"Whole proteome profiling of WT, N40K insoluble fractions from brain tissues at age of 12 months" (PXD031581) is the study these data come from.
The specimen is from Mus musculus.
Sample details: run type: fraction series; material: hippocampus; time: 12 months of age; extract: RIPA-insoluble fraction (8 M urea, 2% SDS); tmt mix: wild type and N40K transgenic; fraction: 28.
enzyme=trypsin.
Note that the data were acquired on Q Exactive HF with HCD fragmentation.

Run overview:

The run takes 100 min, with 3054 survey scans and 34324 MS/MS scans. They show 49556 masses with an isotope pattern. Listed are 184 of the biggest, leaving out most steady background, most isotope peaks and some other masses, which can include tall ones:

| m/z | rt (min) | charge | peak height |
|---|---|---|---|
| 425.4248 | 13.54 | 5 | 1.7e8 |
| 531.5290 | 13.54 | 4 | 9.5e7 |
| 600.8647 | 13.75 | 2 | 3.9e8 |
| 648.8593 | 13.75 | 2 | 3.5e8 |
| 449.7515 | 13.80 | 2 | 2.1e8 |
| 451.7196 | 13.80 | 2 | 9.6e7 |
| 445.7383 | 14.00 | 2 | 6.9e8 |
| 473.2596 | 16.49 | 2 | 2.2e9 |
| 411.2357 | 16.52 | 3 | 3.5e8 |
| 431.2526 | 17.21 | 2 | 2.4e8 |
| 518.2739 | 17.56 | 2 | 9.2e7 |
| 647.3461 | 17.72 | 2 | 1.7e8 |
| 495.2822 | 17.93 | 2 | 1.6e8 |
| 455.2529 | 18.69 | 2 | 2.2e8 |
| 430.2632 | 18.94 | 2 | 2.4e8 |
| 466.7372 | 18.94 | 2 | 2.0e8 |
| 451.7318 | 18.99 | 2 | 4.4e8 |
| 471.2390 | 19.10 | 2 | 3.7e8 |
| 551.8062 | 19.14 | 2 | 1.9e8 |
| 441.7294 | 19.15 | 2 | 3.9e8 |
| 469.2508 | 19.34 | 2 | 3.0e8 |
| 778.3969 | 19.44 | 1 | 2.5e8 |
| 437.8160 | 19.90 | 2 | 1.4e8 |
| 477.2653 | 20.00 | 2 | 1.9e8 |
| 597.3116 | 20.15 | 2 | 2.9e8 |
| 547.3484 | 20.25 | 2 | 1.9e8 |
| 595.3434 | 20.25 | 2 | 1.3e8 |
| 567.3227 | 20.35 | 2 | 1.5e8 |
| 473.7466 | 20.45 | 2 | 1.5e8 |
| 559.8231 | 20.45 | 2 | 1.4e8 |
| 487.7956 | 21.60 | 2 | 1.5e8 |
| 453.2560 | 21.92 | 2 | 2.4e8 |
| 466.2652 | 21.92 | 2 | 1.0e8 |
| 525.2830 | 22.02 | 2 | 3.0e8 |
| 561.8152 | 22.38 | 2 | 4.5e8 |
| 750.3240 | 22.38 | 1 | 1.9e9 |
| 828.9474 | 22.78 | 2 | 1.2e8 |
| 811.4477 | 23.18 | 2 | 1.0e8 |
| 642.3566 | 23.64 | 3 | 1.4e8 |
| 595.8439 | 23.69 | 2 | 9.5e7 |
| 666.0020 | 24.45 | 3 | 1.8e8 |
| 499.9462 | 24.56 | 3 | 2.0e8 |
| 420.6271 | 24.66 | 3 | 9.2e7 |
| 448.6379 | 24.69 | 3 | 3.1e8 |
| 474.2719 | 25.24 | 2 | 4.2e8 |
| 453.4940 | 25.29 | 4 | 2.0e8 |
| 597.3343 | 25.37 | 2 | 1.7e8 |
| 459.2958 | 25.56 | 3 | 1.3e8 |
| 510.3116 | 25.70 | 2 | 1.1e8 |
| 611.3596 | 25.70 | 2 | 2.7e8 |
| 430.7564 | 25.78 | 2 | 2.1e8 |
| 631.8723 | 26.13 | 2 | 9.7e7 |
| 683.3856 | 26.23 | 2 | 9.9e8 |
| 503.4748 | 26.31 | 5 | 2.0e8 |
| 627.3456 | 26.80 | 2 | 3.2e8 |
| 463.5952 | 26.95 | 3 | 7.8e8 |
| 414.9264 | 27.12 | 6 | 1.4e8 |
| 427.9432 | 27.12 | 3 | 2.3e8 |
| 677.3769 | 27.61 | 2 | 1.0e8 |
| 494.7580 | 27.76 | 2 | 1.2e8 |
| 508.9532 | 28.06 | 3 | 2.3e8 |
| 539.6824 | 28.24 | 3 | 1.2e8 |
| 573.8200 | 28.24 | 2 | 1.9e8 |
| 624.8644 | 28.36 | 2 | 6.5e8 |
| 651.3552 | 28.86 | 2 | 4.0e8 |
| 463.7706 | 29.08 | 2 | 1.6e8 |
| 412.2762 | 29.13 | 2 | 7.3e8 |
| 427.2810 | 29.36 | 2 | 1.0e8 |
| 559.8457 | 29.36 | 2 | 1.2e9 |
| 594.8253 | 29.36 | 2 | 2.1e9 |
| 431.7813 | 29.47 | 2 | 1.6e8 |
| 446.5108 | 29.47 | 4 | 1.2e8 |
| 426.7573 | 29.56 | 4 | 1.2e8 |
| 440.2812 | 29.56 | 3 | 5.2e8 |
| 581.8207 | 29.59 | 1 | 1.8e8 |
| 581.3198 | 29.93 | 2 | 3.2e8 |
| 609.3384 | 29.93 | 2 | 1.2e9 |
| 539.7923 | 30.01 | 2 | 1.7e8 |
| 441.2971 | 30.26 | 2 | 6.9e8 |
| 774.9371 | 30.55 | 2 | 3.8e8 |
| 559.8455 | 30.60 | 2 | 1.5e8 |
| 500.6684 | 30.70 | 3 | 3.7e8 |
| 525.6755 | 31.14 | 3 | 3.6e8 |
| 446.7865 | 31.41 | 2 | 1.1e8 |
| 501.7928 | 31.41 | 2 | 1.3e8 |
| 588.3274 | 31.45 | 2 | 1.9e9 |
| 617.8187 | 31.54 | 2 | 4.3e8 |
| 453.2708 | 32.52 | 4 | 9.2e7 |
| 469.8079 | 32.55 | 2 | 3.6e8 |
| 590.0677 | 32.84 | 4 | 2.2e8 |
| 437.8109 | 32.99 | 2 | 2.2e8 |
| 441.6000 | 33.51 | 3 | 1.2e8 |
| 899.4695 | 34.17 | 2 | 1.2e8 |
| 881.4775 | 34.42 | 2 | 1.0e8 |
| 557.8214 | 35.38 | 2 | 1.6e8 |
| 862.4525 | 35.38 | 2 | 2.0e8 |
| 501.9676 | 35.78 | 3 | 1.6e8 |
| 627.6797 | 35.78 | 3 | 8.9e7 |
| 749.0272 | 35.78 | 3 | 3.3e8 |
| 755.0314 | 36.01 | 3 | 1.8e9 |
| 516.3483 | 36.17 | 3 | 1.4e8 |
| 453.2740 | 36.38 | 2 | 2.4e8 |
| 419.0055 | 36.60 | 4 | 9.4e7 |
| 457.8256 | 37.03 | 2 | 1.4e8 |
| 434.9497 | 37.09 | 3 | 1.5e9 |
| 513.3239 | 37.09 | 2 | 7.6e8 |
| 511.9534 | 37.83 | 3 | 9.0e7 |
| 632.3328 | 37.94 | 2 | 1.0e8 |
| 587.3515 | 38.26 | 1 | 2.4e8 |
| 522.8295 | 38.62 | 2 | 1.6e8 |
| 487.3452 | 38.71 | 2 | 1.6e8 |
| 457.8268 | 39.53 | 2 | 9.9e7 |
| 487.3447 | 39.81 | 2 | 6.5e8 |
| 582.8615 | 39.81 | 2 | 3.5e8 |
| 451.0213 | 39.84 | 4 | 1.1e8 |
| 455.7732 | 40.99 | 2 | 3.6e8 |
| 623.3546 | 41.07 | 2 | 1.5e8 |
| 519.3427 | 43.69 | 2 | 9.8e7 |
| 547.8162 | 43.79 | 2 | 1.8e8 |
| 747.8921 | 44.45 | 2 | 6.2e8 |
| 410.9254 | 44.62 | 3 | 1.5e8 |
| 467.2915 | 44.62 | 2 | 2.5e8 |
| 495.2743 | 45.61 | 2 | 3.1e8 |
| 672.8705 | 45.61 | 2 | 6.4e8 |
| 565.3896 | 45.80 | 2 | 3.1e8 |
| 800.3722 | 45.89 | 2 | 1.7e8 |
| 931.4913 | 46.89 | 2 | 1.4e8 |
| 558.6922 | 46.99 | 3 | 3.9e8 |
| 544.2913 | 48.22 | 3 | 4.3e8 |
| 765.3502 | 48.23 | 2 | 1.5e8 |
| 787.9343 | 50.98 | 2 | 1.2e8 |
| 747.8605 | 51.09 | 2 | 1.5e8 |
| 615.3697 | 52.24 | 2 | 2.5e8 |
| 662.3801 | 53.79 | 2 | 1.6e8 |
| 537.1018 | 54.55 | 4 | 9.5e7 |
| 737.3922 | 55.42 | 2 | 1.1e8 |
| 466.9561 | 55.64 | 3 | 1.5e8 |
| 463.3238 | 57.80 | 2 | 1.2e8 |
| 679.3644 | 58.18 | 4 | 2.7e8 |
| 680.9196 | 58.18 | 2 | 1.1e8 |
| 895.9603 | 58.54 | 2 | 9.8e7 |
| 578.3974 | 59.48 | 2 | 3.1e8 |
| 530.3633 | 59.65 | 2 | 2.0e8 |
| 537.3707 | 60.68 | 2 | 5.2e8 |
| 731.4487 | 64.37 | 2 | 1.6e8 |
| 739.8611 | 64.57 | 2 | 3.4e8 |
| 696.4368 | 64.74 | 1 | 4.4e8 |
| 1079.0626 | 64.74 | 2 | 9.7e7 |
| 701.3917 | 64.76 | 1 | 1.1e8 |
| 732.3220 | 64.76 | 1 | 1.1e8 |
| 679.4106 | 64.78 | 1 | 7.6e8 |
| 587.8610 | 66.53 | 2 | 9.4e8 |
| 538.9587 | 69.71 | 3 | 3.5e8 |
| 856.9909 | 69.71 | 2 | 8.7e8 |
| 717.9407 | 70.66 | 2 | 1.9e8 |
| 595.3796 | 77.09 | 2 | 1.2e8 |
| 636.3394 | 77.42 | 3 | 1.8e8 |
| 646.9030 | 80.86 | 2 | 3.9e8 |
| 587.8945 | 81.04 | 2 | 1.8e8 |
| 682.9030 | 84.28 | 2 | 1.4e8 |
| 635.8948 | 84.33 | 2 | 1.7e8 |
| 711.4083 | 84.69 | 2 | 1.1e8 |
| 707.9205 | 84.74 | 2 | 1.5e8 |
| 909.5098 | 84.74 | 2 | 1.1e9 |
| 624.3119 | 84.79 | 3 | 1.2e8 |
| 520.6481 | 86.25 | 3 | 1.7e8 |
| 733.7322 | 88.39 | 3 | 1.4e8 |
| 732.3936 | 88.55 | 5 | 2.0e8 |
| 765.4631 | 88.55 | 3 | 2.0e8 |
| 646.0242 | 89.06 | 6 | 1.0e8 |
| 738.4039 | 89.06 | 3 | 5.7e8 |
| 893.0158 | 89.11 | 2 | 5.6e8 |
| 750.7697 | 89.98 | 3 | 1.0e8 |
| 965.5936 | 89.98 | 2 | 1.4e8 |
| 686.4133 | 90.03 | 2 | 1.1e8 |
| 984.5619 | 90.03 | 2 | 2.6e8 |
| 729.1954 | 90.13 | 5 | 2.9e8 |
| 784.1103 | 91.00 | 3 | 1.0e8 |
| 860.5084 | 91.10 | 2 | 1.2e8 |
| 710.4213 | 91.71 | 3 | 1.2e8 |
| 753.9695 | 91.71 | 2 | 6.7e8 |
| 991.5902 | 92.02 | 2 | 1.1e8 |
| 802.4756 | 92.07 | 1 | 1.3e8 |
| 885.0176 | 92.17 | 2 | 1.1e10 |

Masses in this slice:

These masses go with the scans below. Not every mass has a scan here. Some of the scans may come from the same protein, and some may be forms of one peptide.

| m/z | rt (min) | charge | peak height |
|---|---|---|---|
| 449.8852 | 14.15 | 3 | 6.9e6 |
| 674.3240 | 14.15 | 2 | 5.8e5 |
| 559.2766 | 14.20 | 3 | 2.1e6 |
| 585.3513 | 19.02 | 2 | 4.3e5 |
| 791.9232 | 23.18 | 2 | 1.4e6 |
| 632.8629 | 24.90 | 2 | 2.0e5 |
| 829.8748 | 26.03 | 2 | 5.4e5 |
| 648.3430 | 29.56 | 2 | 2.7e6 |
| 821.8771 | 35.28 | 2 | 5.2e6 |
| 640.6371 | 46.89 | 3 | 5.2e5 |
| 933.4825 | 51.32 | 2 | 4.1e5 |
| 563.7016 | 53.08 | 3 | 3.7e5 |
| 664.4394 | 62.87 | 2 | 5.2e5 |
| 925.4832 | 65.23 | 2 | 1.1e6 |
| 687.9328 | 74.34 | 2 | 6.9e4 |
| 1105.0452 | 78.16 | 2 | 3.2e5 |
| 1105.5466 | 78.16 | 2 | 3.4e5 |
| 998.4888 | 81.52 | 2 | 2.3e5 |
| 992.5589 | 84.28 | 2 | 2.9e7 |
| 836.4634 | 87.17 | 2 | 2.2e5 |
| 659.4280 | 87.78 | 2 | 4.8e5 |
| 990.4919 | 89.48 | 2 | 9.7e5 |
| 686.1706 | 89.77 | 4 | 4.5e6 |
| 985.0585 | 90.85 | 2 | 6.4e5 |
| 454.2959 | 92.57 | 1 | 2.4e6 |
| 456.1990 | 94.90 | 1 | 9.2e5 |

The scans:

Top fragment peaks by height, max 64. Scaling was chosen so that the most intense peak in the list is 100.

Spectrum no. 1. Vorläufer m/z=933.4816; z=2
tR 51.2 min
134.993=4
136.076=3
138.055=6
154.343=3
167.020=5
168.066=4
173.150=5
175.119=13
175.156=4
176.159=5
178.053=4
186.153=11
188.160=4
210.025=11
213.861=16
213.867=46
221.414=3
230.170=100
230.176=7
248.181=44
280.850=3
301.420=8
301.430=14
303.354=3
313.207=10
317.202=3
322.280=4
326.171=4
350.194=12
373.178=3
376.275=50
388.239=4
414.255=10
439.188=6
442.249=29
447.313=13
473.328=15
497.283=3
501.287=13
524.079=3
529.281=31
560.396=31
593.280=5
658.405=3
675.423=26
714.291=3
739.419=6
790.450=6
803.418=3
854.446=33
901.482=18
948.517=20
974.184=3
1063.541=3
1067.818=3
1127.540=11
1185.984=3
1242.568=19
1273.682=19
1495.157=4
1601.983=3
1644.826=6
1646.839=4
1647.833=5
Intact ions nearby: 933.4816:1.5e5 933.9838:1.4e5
Interpreted peaks:
  230.170 tag ion
  376.275 y1+
  854.446 b6-CH4SO+
  560.396 y3+
  529.281 b3-CH4SO+
  442.249 b2-CH4SO+
  675.423 y4+
  948.517 y7+
  1242.568 b10-CH4SO+
  1273.682 y10+
  901.482 precursor-CH4SO++
  447.313 y2+
  1127.540 b9-CH4SO+
  790.450 y5+
  739.419 b5-CH4SO+
  593.280 b3+
  326.171 internal PID
  1063.541 y8+
  803.418 b5+
Sequence: (tmt)-M(ox)ESPIDSADDLAK(tmt)
Confidence: 99%
From: Glutamate receptor ionotropic, kainate 2 (Grik2, P39087) (or a close relative)

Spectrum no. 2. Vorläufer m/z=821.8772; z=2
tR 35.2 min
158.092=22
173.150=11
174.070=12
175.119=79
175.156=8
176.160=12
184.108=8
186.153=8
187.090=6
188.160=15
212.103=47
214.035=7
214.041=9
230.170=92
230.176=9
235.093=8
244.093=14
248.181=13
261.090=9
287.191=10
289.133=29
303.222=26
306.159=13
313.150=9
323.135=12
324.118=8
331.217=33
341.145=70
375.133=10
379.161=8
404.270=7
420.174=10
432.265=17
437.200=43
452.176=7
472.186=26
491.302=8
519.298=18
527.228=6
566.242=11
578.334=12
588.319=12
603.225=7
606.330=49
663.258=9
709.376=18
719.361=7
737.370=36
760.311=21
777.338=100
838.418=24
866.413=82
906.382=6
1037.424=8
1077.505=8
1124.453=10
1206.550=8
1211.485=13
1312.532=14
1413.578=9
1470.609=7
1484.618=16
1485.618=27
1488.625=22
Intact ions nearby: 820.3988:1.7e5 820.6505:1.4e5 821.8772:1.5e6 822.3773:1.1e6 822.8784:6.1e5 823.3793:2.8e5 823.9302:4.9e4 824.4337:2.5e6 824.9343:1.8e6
Interpreted peaks:
  777.338 y6+
  230.170 tag ion
  866.413 b6+
  175.119 y1+
  341.145 internal EPN
  606.330 b4+
  212.103 internal PN
  437.200 y3+
  737.370 b5+
  331.217 b1+
  289.133 y2-NH3+
  303.222 a1+
  472.186 internal MEPN
  838.418 a6+
  158.092 y1-NH3+
  760.311 y6-NH3+
  709.376 a5+
  519.298 b3+
  432.265 b2+
  244.093 internal NE
  1312.532 y11+
  306.159 y2+
  1211.485 y10+
  588.319 b4-H2O+
  578.334 a4+
  323.135 internal EPN-H2O
  566.242 y4+
  1124.453 y9+
  375.133 internal NEM
  420.174 y3-NH3+
  663.258 y5-NH3+
  261.090 internal ME
  1077.505 b8+
  184.108 internal PN-CO
  1206.550 b9+
  491.302 a3+
  1037.424 y8+
  719.361 b5-H2O+
  404.270 a2+
  603.225 internal PNEMM
  906.382 y7+
Sequence: (tmt)-TTSSMEPNEMMR
Confidence: 99%
From: Serine/threonine-protein kinase MARK2 (Mark2, Q05512)

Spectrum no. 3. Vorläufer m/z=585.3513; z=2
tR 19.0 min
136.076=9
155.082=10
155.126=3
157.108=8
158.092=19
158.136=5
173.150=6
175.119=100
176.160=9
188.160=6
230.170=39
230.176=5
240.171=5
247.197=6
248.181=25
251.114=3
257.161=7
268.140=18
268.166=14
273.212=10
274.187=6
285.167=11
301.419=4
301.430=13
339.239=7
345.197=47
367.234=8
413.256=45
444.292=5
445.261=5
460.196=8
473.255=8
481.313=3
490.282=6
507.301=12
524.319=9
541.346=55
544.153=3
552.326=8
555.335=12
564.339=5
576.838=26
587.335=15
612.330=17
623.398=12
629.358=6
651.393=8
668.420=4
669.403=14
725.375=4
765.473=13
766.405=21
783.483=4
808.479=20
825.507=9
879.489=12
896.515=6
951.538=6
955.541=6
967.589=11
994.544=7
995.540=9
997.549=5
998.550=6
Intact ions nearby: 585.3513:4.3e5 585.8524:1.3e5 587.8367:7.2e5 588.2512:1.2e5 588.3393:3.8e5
Interpreted peaks:
  175.119 y1+
  541.346 y5+
  345.197 b1+
  413.256 y7++
  230.170 tag ion
  576.838 precursor-NH3++
  766.405 b5-NH3+
  808.479 y7-NH3+
  158.092 y1-NH3+
  612.330 b3-NH3+
  268.166 internal PGL
  879.489 b6-NH3+
  285.167 internal QR
  155.082 internal PG
  825.507 y7+
  524.319 y5-NH3+
  367.234 internal PGLV
  473.255 b2+
  157.108 y1-H2O+
  257.161 y2-NH3+
  896.515 b6+
  629.358 b3+
  274.187 y2+
  445.261 a2+
  444.292 y4+
Sequence: (tmt)-DQRPGLVR
Confidence: 99%
From: Receptor-type tyrosine-protein phosphatase-like N (Ptprn, Q60673)

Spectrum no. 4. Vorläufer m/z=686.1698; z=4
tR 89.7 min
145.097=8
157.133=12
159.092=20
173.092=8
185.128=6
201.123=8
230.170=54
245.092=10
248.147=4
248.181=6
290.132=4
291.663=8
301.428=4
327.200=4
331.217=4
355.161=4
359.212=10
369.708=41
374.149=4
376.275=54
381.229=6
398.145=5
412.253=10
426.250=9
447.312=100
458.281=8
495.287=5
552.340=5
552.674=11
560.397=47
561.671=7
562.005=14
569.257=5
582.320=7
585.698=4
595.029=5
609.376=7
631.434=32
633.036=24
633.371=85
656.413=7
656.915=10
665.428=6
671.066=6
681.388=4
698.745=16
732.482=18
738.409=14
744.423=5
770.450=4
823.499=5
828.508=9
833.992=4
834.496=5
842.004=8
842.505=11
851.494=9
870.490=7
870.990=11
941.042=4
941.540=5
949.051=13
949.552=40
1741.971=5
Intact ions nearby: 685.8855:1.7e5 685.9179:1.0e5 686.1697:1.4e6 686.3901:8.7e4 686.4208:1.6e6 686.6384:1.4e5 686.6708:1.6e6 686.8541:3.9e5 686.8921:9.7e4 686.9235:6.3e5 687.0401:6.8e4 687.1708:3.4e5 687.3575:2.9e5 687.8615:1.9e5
Interpreted peaks:
  447.312 y2+
  230.170 tag ion
  376.275 y1+
  560.397 y3+
  631.434 y4+
  633.036 b13+++
  732.482 y5+
  562.005 b11+++ M+1
  949.051 b13++
  842.505 b11++ M+1
  656.915 b7-NH3++ M+1
  359.212 b1+
  458.281 b2+
  842.004 b11++
  561.671 b11+++
  656.413 b7-NH3++
  381.229 b4++
  744.423 b4-NH3+
  569.257 internal PAGEVD
  331.217 a1+
  355.161 internal PAGE
Sequence: (tmt)-EVFRPLK(tmt)PAGEVDLTALAK(tmt)
Confidence: 99%
From: a variant or close relative of Mitogen-activated protein kinase kinase kinase kinase 4 (Map4k4, P97820)

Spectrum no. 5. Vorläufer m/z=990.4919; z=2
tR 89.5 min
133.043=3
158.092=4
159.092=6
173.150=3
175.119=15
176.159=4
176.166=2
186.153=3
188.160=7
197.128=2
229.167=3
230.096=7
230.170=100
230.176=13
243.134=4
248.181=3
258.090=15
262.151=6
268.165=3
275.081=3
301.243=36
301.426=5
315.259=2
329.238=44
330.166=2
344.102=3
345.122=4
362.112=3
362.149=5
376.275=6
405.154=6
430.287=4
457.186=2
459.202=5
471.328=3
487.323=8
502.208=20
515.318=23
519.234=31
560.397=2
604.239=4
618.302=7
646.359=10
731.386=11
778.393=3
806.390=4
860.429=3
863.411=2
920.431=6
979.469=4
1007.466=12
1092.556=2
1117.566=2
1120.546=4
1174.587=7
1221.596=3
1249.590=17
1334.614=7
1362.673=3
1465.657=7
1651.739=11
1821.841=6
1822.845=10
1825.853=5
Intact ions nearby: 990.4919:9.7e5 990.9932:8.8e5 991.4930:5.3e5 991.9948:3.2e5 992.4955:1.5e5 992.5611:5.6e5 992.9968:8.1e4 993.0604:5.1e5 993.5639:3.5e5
Interpreted peaks:
  230.170 tag ion
  329.238 b1+
  301.243 a1+
  519.234 y4+
  515.318 b2+
  502.208 y4-NH3+
  1249.590 b9+
  258.090 internal PC(cam)
  175.119 y1+
  1007.466 b7+
  731.386 y6+
  1651.739 y14+
  646.359 b3+
  487.323 a2+
  1465.657 y13+
  1334.614 y12+
  1174.587 y11+
  230.096 internal PC(cam)-CO
  618.302 y5+
  262.151 y2+
  405.154 y3-NH3+
  159.092 imm. W
  920.431 b6+
  806.390 b4+
  345.122 internal PC(cam)S
  1120.546 b8+
  243.134 internal LE
  158.092 y1-NH3+
  979.469 a7+
  1362.673 b10+
  778.393 a4+
  1221.596 a9+
  362.112 internal C(cam)GGS
  860.429 y7+
  133.043 imm. C(cam)
  275.081 internal C(cam)GG
  863.411 b5+
  197.128 internal VP
  1092.556 a8+
  1117.566 y10+
  330.166 internal SLE
Sequence: (tmt)-VWMC(cam)GGSLEIVPC(cam)SR
Confidence: 99%
From: Polypeptide N-acetylgalactosaminyltransferase 16 (Galnt16, Q9JJ61)

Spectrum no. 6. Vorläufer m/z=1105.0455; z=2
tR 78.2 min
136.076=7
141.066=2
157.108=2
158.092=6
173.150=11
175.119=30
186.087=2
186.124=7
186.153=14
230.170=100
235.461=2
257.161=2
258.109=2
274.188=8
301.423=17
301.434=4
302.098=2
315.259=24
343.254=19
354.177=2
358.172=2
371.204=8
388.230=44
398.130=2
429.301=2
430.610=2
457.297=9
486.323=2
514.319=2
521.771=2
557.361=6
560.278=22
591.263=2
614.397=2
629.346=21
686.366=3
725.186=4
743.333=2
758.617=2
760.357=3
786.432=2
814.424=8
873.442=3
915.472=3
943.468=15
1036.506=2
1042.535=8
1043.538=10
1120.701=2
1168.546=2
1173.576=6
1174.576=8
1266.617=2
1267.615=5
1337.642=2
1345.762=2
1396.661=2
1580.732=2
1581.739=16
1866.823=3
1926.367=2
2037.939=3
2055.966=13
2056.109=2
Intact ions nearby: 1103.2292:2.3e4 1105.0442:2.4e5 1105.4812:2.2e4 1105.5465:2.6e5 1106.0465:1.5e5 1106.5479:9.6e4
Interpreted peaks:
  230.170 tag ion
  388.230 y3+
  175.119 y1+
  315.259 a1+
  560.278 y5+
  629.346 b4+
  343.254 b1+
  943.468 b7+
  1043.538 b8+ M+1
  457.297 b2+
  1042.535 b8+
  274.188 y2+
  1174.576 b9+ M+1
  814.424 b6+
  371.204 y3-NH3+
  136.076 imm. Y
  158.092 y1-NH3+
  1173.576 b9+
  873.442 y8+
  915.472 a7+
  686.366 b5+
  760.357 y7+
  1866.823 y17+
  514.319 b3+
  1580.732 y14+
  1036.506 y9+
  258.109 internal QE
  786.432 a6+
  743.333 y7-NH3+
  1266.617 y11+
  486.323 a3+
  257.161 y2-NH3+
  302.098 internal EGD
  429.301 a2+
  157.108 y1-H2O+
  186.087 internal GQ
Sequence: (tmt)-INGDGQEVMYLAEGDNVR
Confidence: 99%
From: V-set and immunoglobulin domain-containing protein 8 (Vsig8, Q6P3A4)

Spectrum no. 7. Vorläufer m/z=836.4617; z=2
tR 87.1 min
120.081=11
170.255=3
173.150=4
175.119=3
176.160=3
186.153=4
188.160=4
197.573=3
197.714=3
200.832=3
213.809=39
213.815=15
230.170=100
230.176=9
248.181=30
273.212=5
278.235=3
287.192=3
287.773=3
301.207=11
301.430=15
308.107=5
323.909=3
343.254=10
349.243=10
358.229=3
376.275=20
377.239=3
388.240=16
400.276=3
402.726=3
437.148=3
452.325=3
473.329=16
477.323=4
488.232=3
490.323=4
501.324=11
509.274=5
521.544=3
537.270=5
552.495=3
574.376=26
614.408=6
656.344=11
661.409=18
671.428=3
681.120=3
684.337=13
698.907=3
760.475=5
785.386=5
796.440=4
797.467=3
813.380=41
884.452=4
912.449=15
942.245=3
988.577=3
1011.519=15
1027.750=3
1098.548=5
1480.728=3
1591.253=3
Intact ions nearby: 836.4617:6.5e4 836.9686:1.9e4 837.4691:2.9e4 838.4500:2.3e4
Interpreted peaks:
  230.170 tag ion
  813.380 b4+
  574.376 y3+
  376.275 y1+
  661.409 y4+
  1011.519 b6+
  912.449 b5+
  684.337 b3+
  656.344 a3+
  120.081 imm. F
  349.243 a1+
  785.386 a4+
  760.475 y5+
  537.270 b2+
  509.274 a2+
  1098.548 b7+
  884.452 a5+
  477.323 y2+
  377.239 b1+
  437.148 internal C(cam)FE
Sequence: (tmt)-FC(cam)FEVVSPTK(tmt)
Confidence: 99%
From: Arf-GAP with coiled-coil, ANK repeat and PH domain-containing protein 2 (Acap2, Q6ZQK5)

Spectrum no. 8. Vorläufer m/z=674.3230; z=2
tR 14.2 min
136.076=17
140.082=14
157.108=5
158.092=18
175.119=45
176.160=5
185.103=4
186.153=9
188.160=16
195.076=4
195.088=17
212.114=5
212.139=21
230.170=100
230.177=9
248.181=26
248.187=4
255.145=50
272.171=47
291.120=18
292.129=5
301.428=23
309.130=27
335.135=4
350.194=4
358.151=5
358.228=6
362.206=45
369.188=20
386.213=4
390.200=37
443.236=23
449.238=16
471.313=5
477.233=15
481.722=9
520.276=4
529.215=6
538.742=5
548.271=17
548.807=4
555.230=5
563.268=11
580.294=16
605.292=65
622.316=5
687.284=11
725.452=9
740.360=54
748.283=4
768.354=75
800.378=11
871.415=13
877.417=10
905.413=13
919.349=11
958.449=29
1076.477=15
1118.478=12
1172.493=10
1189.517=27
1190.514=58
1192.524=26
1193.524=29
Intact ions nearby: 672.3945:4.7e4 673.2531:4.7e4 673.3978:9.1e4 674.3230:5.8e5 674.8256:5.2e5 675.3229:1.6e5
Interpreted peaks:
  230.170 tag ion
  768.354 b5+
  605.292 b4+
  740.360 a5+
  255.145 y2-NH3+
  272.171 y2+
  175.119 y1+
  362.206 a1+
  390.200 b1+
  958.449 y9+
  309.130 internal HGN
  443.236 y4+
  369.188 y3-NH3+
  158.092 y1-NH3+
  195.088 internal HG
  136.076 imm. Y
  548.271 b3+
  580.294 y5+
  449.238 a2+
  477.233 b2+
  1076.477 b8+
  871.415 y8+
  905.413 b6+
  800.378 y7+
  563.268 y5-NH3+
  877.417 a6+
  481.722 b7++
  538.742 b8++
  292.129 internal AGY
  157.108 y1-H2O+
  358.151 internal GYH
  386.213 y3+
  520.276 a3+
Sequence: (tmt)-C(cam)SAGYHGNPR
Confidence: 99%
From: Laminin subunit alpha-1 (Lama1, P19137)

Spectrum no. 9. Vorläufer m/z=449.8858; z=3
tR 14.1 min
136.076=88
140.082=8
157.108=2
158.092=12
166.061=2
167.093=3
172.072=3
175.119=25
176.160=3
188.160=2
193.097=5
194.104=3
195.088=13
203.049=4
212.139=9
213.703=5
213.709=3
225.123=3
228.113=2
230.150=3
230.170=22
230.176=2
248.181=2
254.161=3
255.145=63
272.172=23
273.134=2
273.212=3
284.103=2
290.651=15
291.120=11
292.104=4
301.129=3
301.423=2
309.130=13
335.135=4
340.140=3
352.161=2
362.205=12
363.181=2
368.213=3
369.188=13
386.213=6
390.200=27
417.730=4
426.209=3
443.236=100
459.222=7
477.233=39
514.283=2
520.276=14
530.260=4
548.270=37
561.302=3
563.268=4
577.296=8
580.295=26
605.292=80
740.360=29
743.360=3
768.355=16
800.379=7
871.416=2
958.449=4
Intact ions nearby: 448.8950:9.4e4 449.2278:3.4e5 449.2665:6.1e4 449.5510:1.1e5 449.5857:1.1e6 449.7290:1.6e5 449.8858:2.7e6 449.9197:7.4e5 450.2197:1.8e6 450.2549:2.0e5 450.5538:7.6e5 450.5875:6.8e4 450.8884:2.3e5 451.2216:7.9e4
Same neutral mass as scan 8, at another charge and at about the same time. The peaks in common include that scan's y1+, y2+, y3+, y4+, y5+, y7+, y8+ and y9+.
Interpreted peaks:
  443.236 y4+
  136.076 imm. Y
  605.292 b4+
  255.145 y2-NH3+
  477.233 b2+
  548.270 b3+
  740.360 a5+
  390.200 b1+
  580.295 y5+
  175.119 y1+
  272.172 y2+
  230.170 tag ion
  768.355 b5+
  290.651 y5++
  520.276 a3+
  195.088 internal HG
  309.130 internal HGN
  369.188 y3-NH3+
  362.205 a1+
  158.092 y1-NH3+
  577.296 a4+
  800.379 y7+
  459.222 b2-H2O+
  386.213 y3+
  958.449 y9+
  563.268 y5-NH3+
  530.260 b3-H2O+
  301.129 internal YH
  167.093 internal HG-CO
  254.161 y2-H2O+
  743.360 y6+
  426.209 y4-NH3+
  172.072 internal GN
  273.134 internal YH-CO
  871.416 y8+
  157.108 y1-H2O+
Sequence: (tmt)-C(cam)SAGYHGNPR
Confidence: 99%
From: Laminin subunit alpha-1 (Lama1, P19137)

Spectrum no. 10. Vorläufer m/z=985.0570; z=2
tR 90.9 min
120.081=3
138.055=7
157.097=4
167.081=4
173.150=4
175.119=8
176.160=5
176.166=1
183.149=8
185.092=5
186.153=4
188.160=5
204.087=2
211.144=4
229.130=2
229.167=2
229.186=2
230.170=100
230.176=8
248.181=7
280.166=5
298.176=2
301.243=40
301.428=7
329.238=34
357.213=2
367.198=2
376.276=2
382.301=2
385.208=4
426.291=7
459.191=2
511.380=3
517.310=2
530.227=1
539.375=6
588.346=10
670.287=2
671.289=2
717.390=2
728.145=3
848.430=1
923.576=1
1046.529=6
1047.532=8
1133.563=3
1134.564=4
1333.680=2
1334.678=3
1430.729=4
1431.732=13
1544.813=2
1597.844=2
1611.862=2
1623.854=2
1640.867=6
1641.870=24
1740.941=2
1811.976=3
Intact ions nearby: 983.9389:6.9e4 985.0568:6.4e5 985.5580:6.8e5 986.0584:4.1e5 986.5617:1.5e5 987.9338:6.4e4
Interpreted peaks:
  230.170 tag ion
  301.243 a1+
  329.238 b1+
  588.346 y6+
  175.119 y1+
  426.291 b2+
  1046.529 y10+
  539.375 b3+
  1640.867 y16+
  280.166 internal LPS-H2O
  385.208 internal PSLS
  1430.729 y14+
  1134.564 y11+ M+1
  511.380 a3+
  1334.678 y13+ M+1
  1133.563 y11+
  517.310 y5+
  298.176 internal LPS
  1623.854 y16-NH3+
  459.191 internal PTMQ(deam)
  229.130 y2-NH3+
  1333.680 y13+
  717.390 y7+
  848.430 y8+
  923.576 b7+
  530.227 internal PTMQ(deam)A
Sequence: (tmt)-VPLPSLSPTMQ(deam)AGTIAR
Confidence: 99%
From: Dihydrolipoyllysine-residue acetyltransferase component of pyruvate dehydrogenase complex, mitochondrial (Dlat, Q8BMF4)

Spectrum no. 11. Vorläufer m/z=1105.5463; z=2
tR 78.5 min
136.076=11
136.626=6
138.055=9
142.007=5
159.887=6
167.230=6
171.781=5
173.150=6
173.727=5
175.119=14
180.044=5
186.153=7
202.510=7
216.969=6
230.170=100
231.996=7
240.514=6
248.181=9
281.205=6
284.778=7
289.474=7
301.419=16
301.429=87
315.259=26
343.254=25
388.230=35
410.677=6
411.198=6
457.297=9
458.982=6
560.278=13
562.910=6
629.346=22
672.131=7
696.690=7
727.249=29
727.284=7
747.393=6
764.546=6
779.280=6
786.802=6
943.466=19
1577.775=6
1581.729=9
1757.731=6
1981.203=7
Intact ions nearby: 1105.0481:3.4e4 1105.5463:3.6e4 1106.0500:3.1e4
Interpreted peaks:
  230.170 tag ion
  388.230 y3+
  315.259 a1+
  343.254 b1+
  629.346 b4+
  943.466 b7+
  175.119 y1+
  560.278 y5+
  136.076 imm. Y
  457.297 b2+
Sequence: (tmt)-INGDGQEVMYLAEGDNVR picked at isotope +1
Confidence: 90%
From: V-set and immunoglobulin domain-containing protein 8 (Vsig8, Q6P3A4)

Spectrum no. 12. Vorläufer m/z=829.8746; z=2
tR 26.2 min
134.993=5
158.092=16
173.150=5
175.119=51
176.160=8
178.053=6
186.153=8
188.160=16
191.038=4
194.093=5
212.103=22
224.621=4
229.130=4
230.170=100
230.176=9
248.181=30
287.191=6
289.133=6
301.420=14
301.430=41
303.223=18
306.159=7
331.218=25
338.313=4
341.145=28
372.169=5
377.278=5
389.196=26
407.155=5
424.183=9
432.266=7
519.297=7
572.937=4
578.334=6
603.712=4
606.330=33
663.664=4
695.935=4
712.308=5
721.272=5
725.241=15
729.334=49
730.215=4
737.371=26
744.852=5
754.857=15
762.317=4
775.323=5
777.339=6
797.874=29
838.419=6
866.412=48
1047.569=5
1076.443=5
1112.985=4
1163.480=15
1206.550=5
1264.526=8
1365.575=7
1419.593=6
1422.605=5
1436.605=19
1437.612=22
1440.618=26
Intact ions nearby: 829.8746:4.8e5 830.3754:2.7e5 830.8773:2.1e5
Against scan 2, this peptide measures about 15.99 Da heavier. Recurring here: that scan's b2+, b3+, b4+, b5+, b6+, b9+, y1+ and y2+.
Interpreted peaks:
  230.170 tag ion
  175.119 y1+
  729.334 y6-CH4SO+
  866.412 b6+
  606.330 b4+
  797.874 precursor-CH4SO++
  341.145 internal EPN
  737.371 b5+
  389.196 y3-CH4SO+
  331.218 b1+
  303.223 a1+
  158.092 y1-NH3+
  1163.480 y10-CH4SO+
  1264.526 y11-CH4SO+
  519.297 b3+
  306.159 y2+
  432.266 b2+
  578.334 a4+
  289.133 y2-NH3+
  838.419 a6+
  1206.550 b9+
  1076.443 y9-CH4SO+
  775.323 y6-H2O+
Sequence: (tmt)-TTSSMEPNEM(ox)MR
Confidence: 98%
From: Serine/threonine-protein kinase MARK2 (Mark2, Q05512)

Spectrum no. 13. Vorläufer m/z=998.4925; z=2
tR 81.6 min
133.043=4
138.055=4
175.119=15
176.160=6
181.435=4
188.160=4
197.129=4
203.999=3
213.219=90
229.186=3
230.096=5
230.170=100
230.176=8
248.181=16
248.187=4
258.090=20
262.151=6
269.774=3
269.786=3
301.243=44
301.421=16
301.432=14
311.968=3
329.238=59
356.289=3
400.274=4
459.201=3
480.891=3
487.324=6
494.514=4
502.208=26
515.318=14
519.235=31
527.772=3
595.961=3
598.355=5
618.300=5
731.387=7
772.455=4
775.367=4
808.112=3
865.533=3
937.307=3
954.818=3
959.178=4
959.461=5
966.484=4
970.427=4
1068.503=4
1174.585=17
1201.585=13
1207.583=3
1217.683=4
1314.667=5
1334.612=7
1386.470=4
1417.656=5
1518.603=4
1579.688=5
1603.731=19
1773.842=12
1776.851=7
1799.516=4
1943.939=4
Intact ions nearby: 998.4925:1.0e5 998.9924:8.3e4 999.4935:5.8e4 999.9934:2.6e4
Against scan 5, the neutral mass is about 16.00 Da heavier. Recurring here: scan 5's b2+, y1+, y2+, y4+, y5+, y6+, y11+ and y12+.
Interpreted peaks:
  230.170 tag ion
  329.238 b1+
  301.243 a1+
  519.235 y4+
  502.208 y4-NH3+
  1603.731 y14-CH4SO+
  1174.585 y11+
  175.119 y1+
  515.318 b2+
  1201.585 b9-CH4SO+
  731.387 y6+
  1334.612 y12+
  487.324 a2+
  262.151 y2+
  959.461 b7-CH4SO+
  1417.656 y13-CH4SO+
  598.355 b3-CH4SO+
  618.300 y5+
  1314.667 b10-CH4SO+
  966.484 precursor-CH4SO++
  133.043 imm. C(cam)
Sequence: (tmt)-VWM(ox)C(cam)GGSLEIVPC(cam)SR
Confidence: 99%
From: Polypeptide N-acetylgalactosaminyltransferase 16 (Galnt16, Q9JJ61)

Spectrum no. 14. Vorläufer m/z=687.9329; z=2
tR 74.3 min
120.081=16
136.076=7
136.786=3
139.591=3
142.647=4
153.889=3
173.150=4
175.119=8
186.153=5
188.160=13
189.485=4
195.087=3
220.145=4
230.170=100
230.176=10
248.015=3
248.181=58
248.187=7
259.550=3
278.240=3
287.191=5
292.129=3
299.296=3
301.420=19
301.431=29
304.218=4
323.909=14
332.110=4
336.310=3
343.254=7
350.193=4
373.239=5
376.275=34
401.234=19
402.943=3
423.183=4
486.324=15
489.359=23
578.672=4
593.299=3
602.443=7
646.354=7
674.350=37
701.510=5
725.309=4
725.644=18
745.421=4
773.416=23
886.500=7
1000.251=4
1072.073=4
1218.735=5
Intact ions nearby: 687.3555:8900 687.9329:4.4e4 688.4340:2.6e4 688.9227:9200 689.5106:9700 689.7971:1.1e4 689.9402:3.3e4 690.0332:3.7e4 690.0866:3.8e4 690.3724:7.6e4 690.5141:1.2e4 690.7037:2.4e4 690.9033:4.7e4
Interpreted peaks:
  230.170 tag ion
  674.350 b4+
  376.275 y1+
  489.359 y2+
  773.416 b5+
  401.234 b2+
  486.324 a3+
  886.500 b6+
  602.443 y3+
  646.354 a4+
  373.239 a2+
  287.191 b1+
  701.510 y4+
  745.421 a5+
Sequence: (tmt)-GNLC(cam)VILK(tmt)
Confidence: 99%
From: HEAT repeat-containing protein 5A (Heatr5a, Q5PRF0)

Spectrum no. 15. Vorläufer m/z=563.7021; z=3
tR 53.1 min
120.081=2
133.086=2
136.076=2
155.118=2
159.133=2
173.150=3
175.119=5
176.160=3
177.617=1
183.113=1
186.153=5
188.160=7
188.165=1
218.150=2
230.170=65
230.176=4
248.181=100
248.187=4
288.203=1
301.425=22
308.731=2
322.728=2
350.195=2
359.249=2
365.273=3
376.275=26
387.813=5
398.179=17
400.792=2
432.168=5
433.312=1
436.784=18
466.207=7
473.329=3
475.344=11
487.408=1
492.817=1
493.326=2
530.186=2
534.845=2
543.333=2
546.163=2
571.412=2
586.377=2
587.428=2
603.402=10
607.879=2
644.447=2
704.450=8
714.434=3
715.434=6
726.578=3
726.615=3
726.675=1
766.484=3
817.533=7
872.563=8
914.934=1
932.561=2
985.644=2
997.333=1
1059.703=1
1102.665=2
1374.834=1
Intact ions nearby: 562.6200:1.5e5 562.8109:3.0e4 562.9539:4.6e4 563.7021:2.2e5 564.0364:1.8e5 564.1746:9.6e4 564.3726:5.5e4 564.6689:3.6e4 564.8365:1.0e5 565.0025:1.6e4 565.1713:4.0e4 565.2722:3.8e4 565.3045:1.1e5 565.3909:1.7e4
Interpreted peaks:
  230.170 tag ion
  376.275 y1+
  436.784 b4++
  475.344 y2+
  603.402 y3+
  872.563 b4+
  704.450 y4+
  817.533 y5+
  985.644 b5+
  587.428 b1+
  586.377 y3-NH3+
  1102.665 y8+
  322.728 b2++
  534.845 b6-H2O++
  607.879 b7++
  493.326 b5++
  932.561 y6+
  359.249 y1-NH3+
  644.447 b2+
Sequence: (tmt)-K(tmt)GIDLTQVK(tmt)
Confidence: 99%
From: Dihydrolipoyllysine-residue acetyltransferase component of pyruvate dehydrogenase complex, mitochondrial (Dlat, Q8BMF4)

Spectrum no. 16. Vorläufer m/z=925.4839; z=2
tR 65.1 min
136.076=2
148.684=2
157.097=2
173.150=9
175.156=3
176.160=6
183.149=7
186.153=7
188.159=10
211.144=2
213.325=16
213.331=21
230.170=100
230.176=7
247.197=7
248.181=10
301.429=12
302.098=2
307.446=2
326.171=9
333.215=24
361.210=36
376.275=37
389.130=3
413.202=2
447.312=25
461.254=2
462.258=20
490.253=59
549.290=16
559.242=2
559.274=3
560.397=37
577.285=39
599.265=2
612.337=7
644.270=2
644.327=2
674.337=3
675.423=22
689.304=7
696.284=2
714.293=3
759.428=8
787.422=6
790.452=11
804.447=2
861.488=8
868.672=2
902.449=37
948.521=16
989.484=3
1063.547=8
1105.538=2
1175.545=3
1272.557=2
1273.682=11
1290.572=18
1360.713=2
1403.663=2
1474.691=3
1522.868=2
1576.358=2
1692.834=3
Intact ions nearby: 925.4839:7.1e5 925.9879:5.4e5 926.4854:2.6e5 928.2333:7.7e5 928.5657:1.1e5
Relative to scan 1, this peptide measures about 16.00 Da lighter. The peaks in common include that scan's y1+, y2+, y3+, y4+, y5+, y7+, y8+ and y10+. Shifted by that mass: that scan's b3+ to 577.285, b5+ to 787.422.
Interpreted peaks:
  230.170 tag ion
  490.253 b2+
  577.285 b3+
  376.275 y1+
  902.449 b6+
  560.397 y3+
  361.210 b1+
  447.312 y2+
  333.215 a1+
  675.423 y4+
  462.258 a2+
  1290.572 b10+
  549.290 a3+
  948.521 y7+
  1273.682 y10+
  790.452 y5+
  326.171 internal PID
  861.488 y6+
  759.428 a5+
  1063.547 y8+
  183.149 internal PI-CO
  787.422 b5+
  674.337 b4+
  389.130 internal DSAD
  989.484 b7+
  1175.545 b9+
  559.274 b3-H2O+
  1474.691 b12+
  1360.713 y11+
  1272.557 b10-H2O+
  1403.663 b11+
  211.144 internal PI
  302.098 internal ADD
  413.202 internal SPID
  599.265 internal PIDSAD
Sequence: (tmt)-MESPIDSADDLAK(tmt)
Confidence: 99%
From: Glutamate receptor ionotropic, kainate 2 (Grik2, P39087) (or a close relative)

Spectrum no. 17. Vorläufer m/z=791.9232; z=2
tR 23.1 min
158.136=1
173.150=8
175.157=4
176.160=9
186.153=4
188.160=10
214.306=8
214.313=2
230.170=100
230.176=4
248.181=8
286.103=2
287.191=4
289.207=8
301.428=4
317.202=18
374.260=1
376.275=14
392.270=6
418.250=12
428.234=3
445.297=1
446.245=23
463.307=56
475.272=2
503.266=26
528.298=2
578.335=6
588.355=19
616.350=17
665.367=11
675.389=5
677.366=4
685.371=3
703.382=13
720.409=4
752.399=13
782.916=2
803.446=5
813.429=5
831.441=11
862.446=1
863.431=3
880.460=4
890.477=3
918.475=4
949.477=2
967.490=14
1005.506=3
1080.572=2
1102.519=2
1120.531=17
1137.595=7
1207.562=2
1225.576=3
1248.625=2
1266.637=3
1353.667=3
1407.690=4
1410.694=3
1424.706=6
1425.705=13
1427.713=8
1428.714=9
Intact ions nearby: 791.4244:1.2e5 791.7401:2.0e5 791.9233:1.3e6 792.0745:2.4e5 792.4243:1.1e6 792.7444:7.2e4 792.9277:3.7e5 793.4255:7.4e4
Interpreted peaks:
  230.170 tag ion
  463.307 y2+
  503.266 b3+
  446.245 b2+
  588.355 a4+
  317.202 b1+
  616.350 b4+
  1120.531 b9+
  376.275 y1+
  967.490 y7+
  752.399 y5+
  703.382 b5+
  418.250 a2+
  665.367 y4+
  831.441 b6+
  289.207 a1+
  1137.595 y9+
  578.335 y3+
  813.429 b6-H2O+
  803.446 a6+
  675.389 a5+
  880.460 y6+
  918.475 b7+
  890.477 a7+
  863.431 y6-NH3+
  685.371 b5-H2O+
  1005.506 b8+
  428.234 b2-H2O+
  1266.637 y10+
  1248.625 y10-H2O+
  1207.562 b10+
  949.477 y7-H2O+
  1080.572 y8+
  782.916 precursor-H2O++
  1102.519 b9-H2O+
  475.272 a3+
  862.446 y6-H2O+
  445.297 y2-H2O+
Sequence: (tmt)-SEGLSQSSDSK(tmt)
Confidence: 99%
From: Mitogen-activated protein kinase kinase kinase kinase 4 (Map4k4, P97820)

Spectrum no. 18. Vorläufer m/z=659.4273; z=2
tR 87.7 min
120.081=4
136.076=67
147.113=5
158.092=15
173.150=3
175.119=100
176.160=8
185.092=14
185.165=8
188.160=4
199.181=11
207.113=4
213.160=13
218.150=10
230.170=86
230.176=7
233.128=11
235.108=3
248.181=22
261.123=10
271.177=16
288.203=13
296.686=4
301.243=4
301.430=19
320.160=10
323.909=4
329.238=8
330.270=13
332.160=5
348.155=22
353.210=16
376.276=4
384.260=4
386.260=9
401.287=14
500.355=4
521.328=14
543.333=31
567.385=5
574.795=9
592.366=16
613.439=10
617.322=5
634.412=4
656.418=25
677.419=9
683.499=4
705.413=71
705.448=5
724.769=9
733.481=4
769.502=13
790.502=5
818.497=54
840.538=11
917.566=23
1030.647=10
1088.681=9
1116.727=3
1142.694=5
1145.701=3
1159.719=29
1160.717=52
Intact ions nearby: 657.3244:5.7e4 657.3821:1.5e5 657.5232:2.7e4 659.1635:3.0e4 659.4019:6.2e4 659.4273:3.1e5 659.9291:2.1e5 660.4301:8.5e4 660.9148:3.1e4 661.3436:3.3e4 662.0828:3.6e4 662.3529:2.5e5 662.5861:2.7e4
Interpreted peaks:
  175.119 y1+
  230.170 tag ion
  705.413 b4+
  136.076 imm. Y
  818.497 b5+
  917.566 b6+
  348.155 b3+
  271.177 y2-NH3+
  353.210 b4++
  592.366 internal AYK(tmt)
  158.092 y1-NH3+
  185.092 b2+
  521.328 internal YK(tmt)
  401.287 y3+
  213.160 internal LV
  288.203 y2+
  613.439 y5+
  320.160 a3+
  1030.647 b7+
  677.419 a4+
  185.165 internal LV-CO
  705.448 internal AYK(tmt)L
  790.502 a5+
  567.385 y7++
  634.412 internal YK(tmt)L
  207.113 internal AY-CO
  733.481 internal YK(tmt)LV
  683.499 internal K(tmt)LVL
  500.355 y4+
  384.260 y3-NH3+
  1116.727 y7-NH3+
  235.108 internal AY
Sequence: (ac)-AAYK(tmt)LVLIR
Confidence: 99%
From: Phosphoglycerate mutase 1 (Pgam1, Q9DBJ1)

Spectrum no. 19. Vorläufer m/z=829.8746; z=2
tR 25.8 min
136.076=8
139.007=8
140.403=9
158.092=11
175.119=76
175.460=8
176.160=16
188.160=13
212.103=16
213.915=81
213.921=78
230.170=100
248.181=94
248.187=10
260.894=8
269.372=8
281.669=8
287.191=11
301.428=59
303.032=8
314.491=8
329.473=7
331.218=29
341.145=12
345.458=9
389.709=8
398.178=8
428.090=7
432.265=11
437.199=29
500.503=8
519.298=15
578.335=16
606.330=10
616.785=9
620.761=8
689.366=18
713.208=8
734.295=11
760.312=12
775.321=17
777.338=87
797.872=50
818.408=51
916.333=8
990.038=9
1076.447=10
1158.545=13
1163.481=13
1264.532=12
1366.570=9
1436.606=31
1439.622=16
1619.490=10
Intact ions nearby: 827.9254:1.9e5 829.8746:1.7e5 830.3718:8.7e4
Same precursor as scan 12 and at about the same time. A modification may sit on another residue here, which would move the fragments between the two sites. Recurring here: scan 12's b1+, b2+, b3+, b4+ and y1+.
Interpreted peaks:
  230.170 tag ion
  777.338 y6+
  175.119 y1+
  818.408 b6-CH4SO+
  797.872 precursor-CH4SO++
  437.199 y3+
  331.218 b1+
  689.366 b5-CH4SO+
  578.335 a4+
  519.298 b3+
  1163.481 y10-CH4SO+
  1158.545 b9-CH4SO+
  1264.532 y11-CH4SO+
  760.312 y6-NH3+
  341.145 internal EPN
  158.092 y1-NH3+
  432.265 b2+
  606.330 b4+
  1076.447 y9-CH4SO+
Sequence: (tmt)-TTSSM(ox)EPNEMMR
Confidence: 99%
From: Serine/threonine-protein kinase MARK2 (Mark2, Q05512)

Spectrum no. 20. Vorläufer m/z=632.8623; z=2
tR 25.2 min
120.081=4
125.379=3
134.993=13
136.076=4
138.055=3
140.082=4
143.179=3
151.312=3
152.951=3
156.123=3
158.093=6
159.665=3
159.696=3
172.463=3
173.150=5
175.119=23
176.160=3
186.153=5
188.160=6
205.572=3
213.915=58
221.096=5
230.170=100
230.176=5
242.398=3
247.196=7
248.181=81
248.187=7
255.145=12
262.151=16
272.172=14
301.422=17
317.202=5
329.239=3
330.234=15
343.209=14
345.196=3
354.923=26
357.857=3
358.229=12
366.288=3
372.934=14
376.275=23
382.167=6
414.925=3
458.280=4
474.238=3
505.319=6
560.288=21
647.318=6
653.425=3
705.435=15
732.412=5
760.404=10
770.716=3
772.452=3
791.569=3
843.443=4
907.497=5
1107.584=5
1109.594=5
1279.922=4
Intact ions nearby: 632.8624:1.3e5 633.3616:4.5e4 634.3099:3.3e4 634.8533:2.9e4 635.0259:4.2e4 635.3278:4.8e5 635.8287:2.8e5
Interpreted peaks:
  230.170 tag ion
  376.275 y1+
  560.288 b3+
  705.435 y4+
  330.234 a1+
  358.229 b1+
  760.404 b5+
  647.318 b4+
  505.319 y2+
  732.412 a5+
  907.497 y6+
Sequence: (tmt)-QSDSLEK(tmt)
Confidence: 90%
From: Mediator of RNA polymerase II transcription subunit 12 (Med12, A2AGH6)

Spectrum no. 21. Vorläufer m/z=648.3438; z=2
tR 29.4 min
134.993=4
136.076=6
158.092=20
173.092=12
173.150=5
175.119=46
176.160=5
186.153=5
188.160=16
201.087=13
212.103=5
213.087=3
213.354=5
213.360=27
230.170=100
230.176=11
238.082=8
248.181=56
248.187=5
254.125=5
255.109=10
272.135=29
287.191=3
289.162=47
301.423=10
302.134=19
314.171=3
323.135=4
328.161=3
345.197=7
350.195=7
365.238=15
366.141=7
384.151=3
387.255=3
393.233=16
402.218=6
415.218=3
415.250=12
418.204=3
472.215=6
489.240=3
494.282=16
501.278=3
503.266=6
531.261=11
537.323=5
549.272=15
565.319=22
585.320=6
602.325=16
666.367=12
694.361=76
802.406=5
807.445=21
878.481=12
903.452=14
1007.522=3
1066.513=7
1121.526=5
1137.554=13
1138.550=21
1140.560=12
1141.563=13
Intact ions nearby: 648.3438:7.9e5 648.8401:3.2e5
Interpreted peaks:
  230.170 tag ion
  694.361 b4+
  289.162 y2+
  175.119 y1+
  272.135 y2-NH3+
  565.319 b3+
  807.445 b5+
  158.092 y1-NH3+
  302.134 internal TAE
  602.325 y5+
  393.233 b1+
  494.282 b2+
  365.238 a1+
  903.452 y8+
  201.087 internal AE
  878.481 b6+
  666.367 a4+
  173.092 internal TA
  136.076 imm. Y
  472.215 y4-NH3+
  537.323 a3+
  802.406 y7+
  489.240 y4+
  314.171 internal AEI
  1007.522 b7+
  415.218 internal TAEI
  418.204 y3+
Sequence: (tmt)-YTAEIAENR
Confidence: 99%
From: Receptor-type tyrosine-protein phosphatase eta (Ptprj, Q64455)

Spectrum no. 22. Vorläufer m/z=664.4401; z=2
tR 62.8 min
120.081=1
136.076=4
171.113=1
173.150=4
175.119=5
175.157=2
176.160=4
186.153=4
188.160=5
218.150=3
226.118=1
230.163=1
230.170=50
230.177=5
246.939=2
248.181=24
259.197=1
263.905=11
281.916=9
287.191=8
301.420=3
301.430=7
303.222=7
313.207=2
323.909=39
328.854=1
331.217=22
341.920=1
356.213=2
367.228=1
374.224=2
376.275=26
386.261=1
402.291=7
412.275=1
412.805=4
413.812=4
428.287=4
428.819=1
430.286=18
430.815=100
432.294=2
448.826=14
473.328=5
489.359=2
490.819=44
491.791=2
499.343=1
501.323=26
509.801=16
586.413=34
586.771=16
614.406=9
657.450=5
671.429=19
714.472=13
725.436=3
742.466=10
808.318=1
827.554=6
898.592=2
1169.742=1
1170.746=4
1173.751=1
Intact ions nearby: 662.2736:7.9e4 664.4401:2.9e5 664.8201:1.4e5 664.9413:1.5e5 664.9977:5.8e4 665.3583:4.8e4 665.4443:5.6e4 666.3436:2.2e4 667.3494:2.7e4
Interpreted peaks:
  230.170 tag ion
  490.819 y8-NH3++
  586.413 y3+
  501.323 b3+
  376.275 y1+
  331.217 b1+
  671.429 b5+
  430.286 b2+
  714.472 y5+
  742.466 b6+
  614.406 b4+
  303.222 a1+
  402.291 a2+
  827.554 y6+
  473.328 a3+
  657.450 y4+
  489.359 y2+
  898.592 y7+
  226.118 internal GAP
  412.275 b2-H2O+
  171.113 internal VA
Sequence: (tmt)-TVALGAPLK(tmt)
Confidence: 99%
From: Metal transporter CNNM3 (Cnnm3, Q32NY4)

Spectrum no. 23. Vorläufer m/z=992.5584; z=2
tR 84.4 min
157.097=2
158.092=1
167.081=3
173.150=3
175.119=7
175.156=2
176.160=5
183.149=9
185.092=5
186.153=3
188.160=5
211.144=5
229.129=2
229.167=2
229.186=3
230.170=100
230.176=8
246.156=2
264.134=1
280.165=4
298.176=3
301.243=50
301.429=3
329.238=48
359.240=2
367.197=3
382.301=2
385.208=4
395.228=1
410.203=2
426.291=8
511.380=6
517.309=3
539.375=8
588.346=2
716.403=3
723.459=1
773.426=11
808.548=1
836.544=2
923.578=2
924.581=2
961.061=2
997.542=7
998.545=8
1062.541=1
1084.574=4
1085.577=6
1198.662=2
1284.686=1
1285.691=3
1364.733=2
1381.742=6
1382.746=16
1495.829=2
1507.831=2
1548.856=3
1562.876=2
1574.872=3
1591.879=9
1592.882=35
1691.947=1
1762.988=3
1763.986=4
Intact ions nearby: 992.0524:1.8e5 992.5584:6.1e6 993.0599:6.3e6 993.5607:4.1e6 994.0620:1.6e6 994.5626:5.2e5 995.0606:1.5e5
Compared with scan 10, this peptide measures about 15.00 Da heavier. The peaks in common include scan 10's b1+, b2+, b3+, b7+, y1+, y5+ and y6+.
Interpreted peaks:
  230.170 tag ion
  301.243 a1+
  329.238 b1+
  1591.879 y16-CH4SO+
  998.545 y10-CH4SO+ M+1
  539.375 b3+
  426.291 b2+
  175.119 y1+
  997.542 y10-CH4SO+
  1381.742 y14-CH4SO+
  511.380 a3+
  280.165 internal LPS-H2O
  1084.574 y11-CH4SO+
  385.208 internal PSLS
  298.176 internal LPS
  517.309 y5+
  716.403 y7+
  588.346 y6+
  359.240 y3+
  246.156 y2+
  923.578 b7+
  836.544 b6+
  229.129 y2-NH3+
  808.548 a6+
  158.092 y1-NH3+
  723.459 b5+
  395.228 internal PLPS
  1284.686 y13-CH4SO+
Sequence: (tmt)-VPLPSLSPTM(ox)QAGTIAR
Confidence: 99%
From: Dihydrolipoyllysine-residue acetyltransferase component of pyruvate dehydrogenase complex, mitochondrial (Dlat, Q8BMF4)

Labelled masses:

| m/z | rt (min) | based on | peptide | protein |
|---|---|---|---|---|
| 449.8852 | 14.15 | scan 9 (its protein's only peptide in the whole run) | (tmt)-C(cam)SAGYHGNPR | Lama1 (rests on one peptide) |
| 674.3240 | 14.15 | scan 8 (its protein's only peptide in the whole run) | (tmt)-C(cam)SAGYHGNPR | Lama1 (rests on one peptide) |
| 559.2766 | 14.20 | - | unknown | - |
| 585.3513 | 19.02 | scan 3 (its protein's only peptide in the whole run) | (tmt)-DQRPGLVR | Ptprn (rests on one peptide) |
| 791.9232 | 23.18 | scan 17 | (tmt)-SEGLSQSSDSK(tmt) | Map4k4 |
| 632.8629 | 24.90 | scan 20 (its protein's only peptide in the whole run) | (tmt)-QSDSLEK(tmt) | Med12 (rests on one peptide) |
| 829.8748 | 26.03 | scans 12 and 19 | (tmt)-TTSSM(ox)EPNEMMR | Mark2 |
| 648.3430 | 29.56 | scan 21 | (tmt)-YTAEIAENR | Ptprj |
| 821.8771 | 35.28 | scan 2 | (tmt)-TTSSMEPNEMMR | Mark2 |
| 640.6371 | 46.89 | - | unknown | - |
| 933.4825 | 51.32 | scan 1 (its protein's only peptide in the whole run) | (tmt)-M(ox)ESPIDSADDLAK(tmt) | Grik2 (or a close relative) (rests on one peptide) |
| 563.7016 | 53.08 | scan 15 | (tmt)-K(tmt)GIDLTQVK(tmt) | Dlat |
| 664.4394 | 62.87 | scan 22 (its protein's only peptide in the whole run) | (tmt)-TVALGAPLK(tmt) | Cnnm3 (rests on one peptide) |
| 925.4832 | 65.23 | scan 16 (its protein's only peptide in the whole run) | (tmt)-MESPIDSADDLAK(tmt) | Grik2 (or a close relative) (rests on one peptide) |
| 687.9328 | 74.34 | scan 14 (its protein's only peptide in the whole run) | (tmt)-GNLC(cam)VILK(tmt) | Heatr5a (rests on one peptide) |
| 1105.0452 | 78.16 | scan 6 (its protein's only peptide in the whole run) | (tmt)-INGDGQEVMYLAEGDNVR | Vsig8 (rests on one peptide) |
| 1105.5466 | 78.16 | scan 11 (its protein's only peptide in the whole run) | (tmt)-INGDGQEVMYLAEGDNVR picked at isotope +1 | Vsig8 (rests on one peptide) |
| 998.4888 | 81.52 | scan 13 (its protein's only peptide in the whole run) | (tmt)-VWM(ox)C(cam)GGSLEIVPC(cam)SR | Galnt16 (rests on one peptide) |
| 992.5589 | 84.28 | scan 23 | (tmt)-VPLPSLSPTM(ox)QAGTIAR | Dlat |
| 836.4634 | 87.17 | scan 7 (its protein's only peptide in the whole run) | (tmt)-FC(cam)FEVVSPTK(tmt) | Acap2 (rests on one peptide) |
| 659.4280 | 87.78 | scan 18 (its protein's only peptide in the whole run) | (ac)-AAYK(tmt)LVLIR | Pgam1 (rests on one peptide) |
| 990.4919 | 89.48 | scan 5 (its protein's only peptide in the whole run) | (tmt)-VWMC(cam)GGSLEIVPC(cam)SR | Galnt16 (rests on one peptide) |
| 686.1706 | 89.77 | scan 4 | (tmt)-EVFRPLK(tmt)PAGEVDLTALAK(tmt) | a variant or close relative of Map4k4 |
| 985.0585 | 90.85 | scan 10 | (tmt)-VPLPSLSPTMQ(deam)AGTIAR | Dlat |
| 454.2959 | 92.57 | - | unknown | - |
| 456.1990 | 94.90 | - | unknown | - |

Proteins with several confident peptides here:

- Scans 4 and 17: 2 peptides of Mitogen-activated protein kinase kinase kinase kinase 4 (Map4k4, P97820) or of its close relatives.
- Scans 10, 15 and 23: 2 peptides of Dihydrolipoyllysine-residue acetyltransferase component of pyruvate dehydrogenase complex, mitochondrial (Dlat, Q8BMF4). These scans cover residues 93-109 and 363-371 of its 642 residues.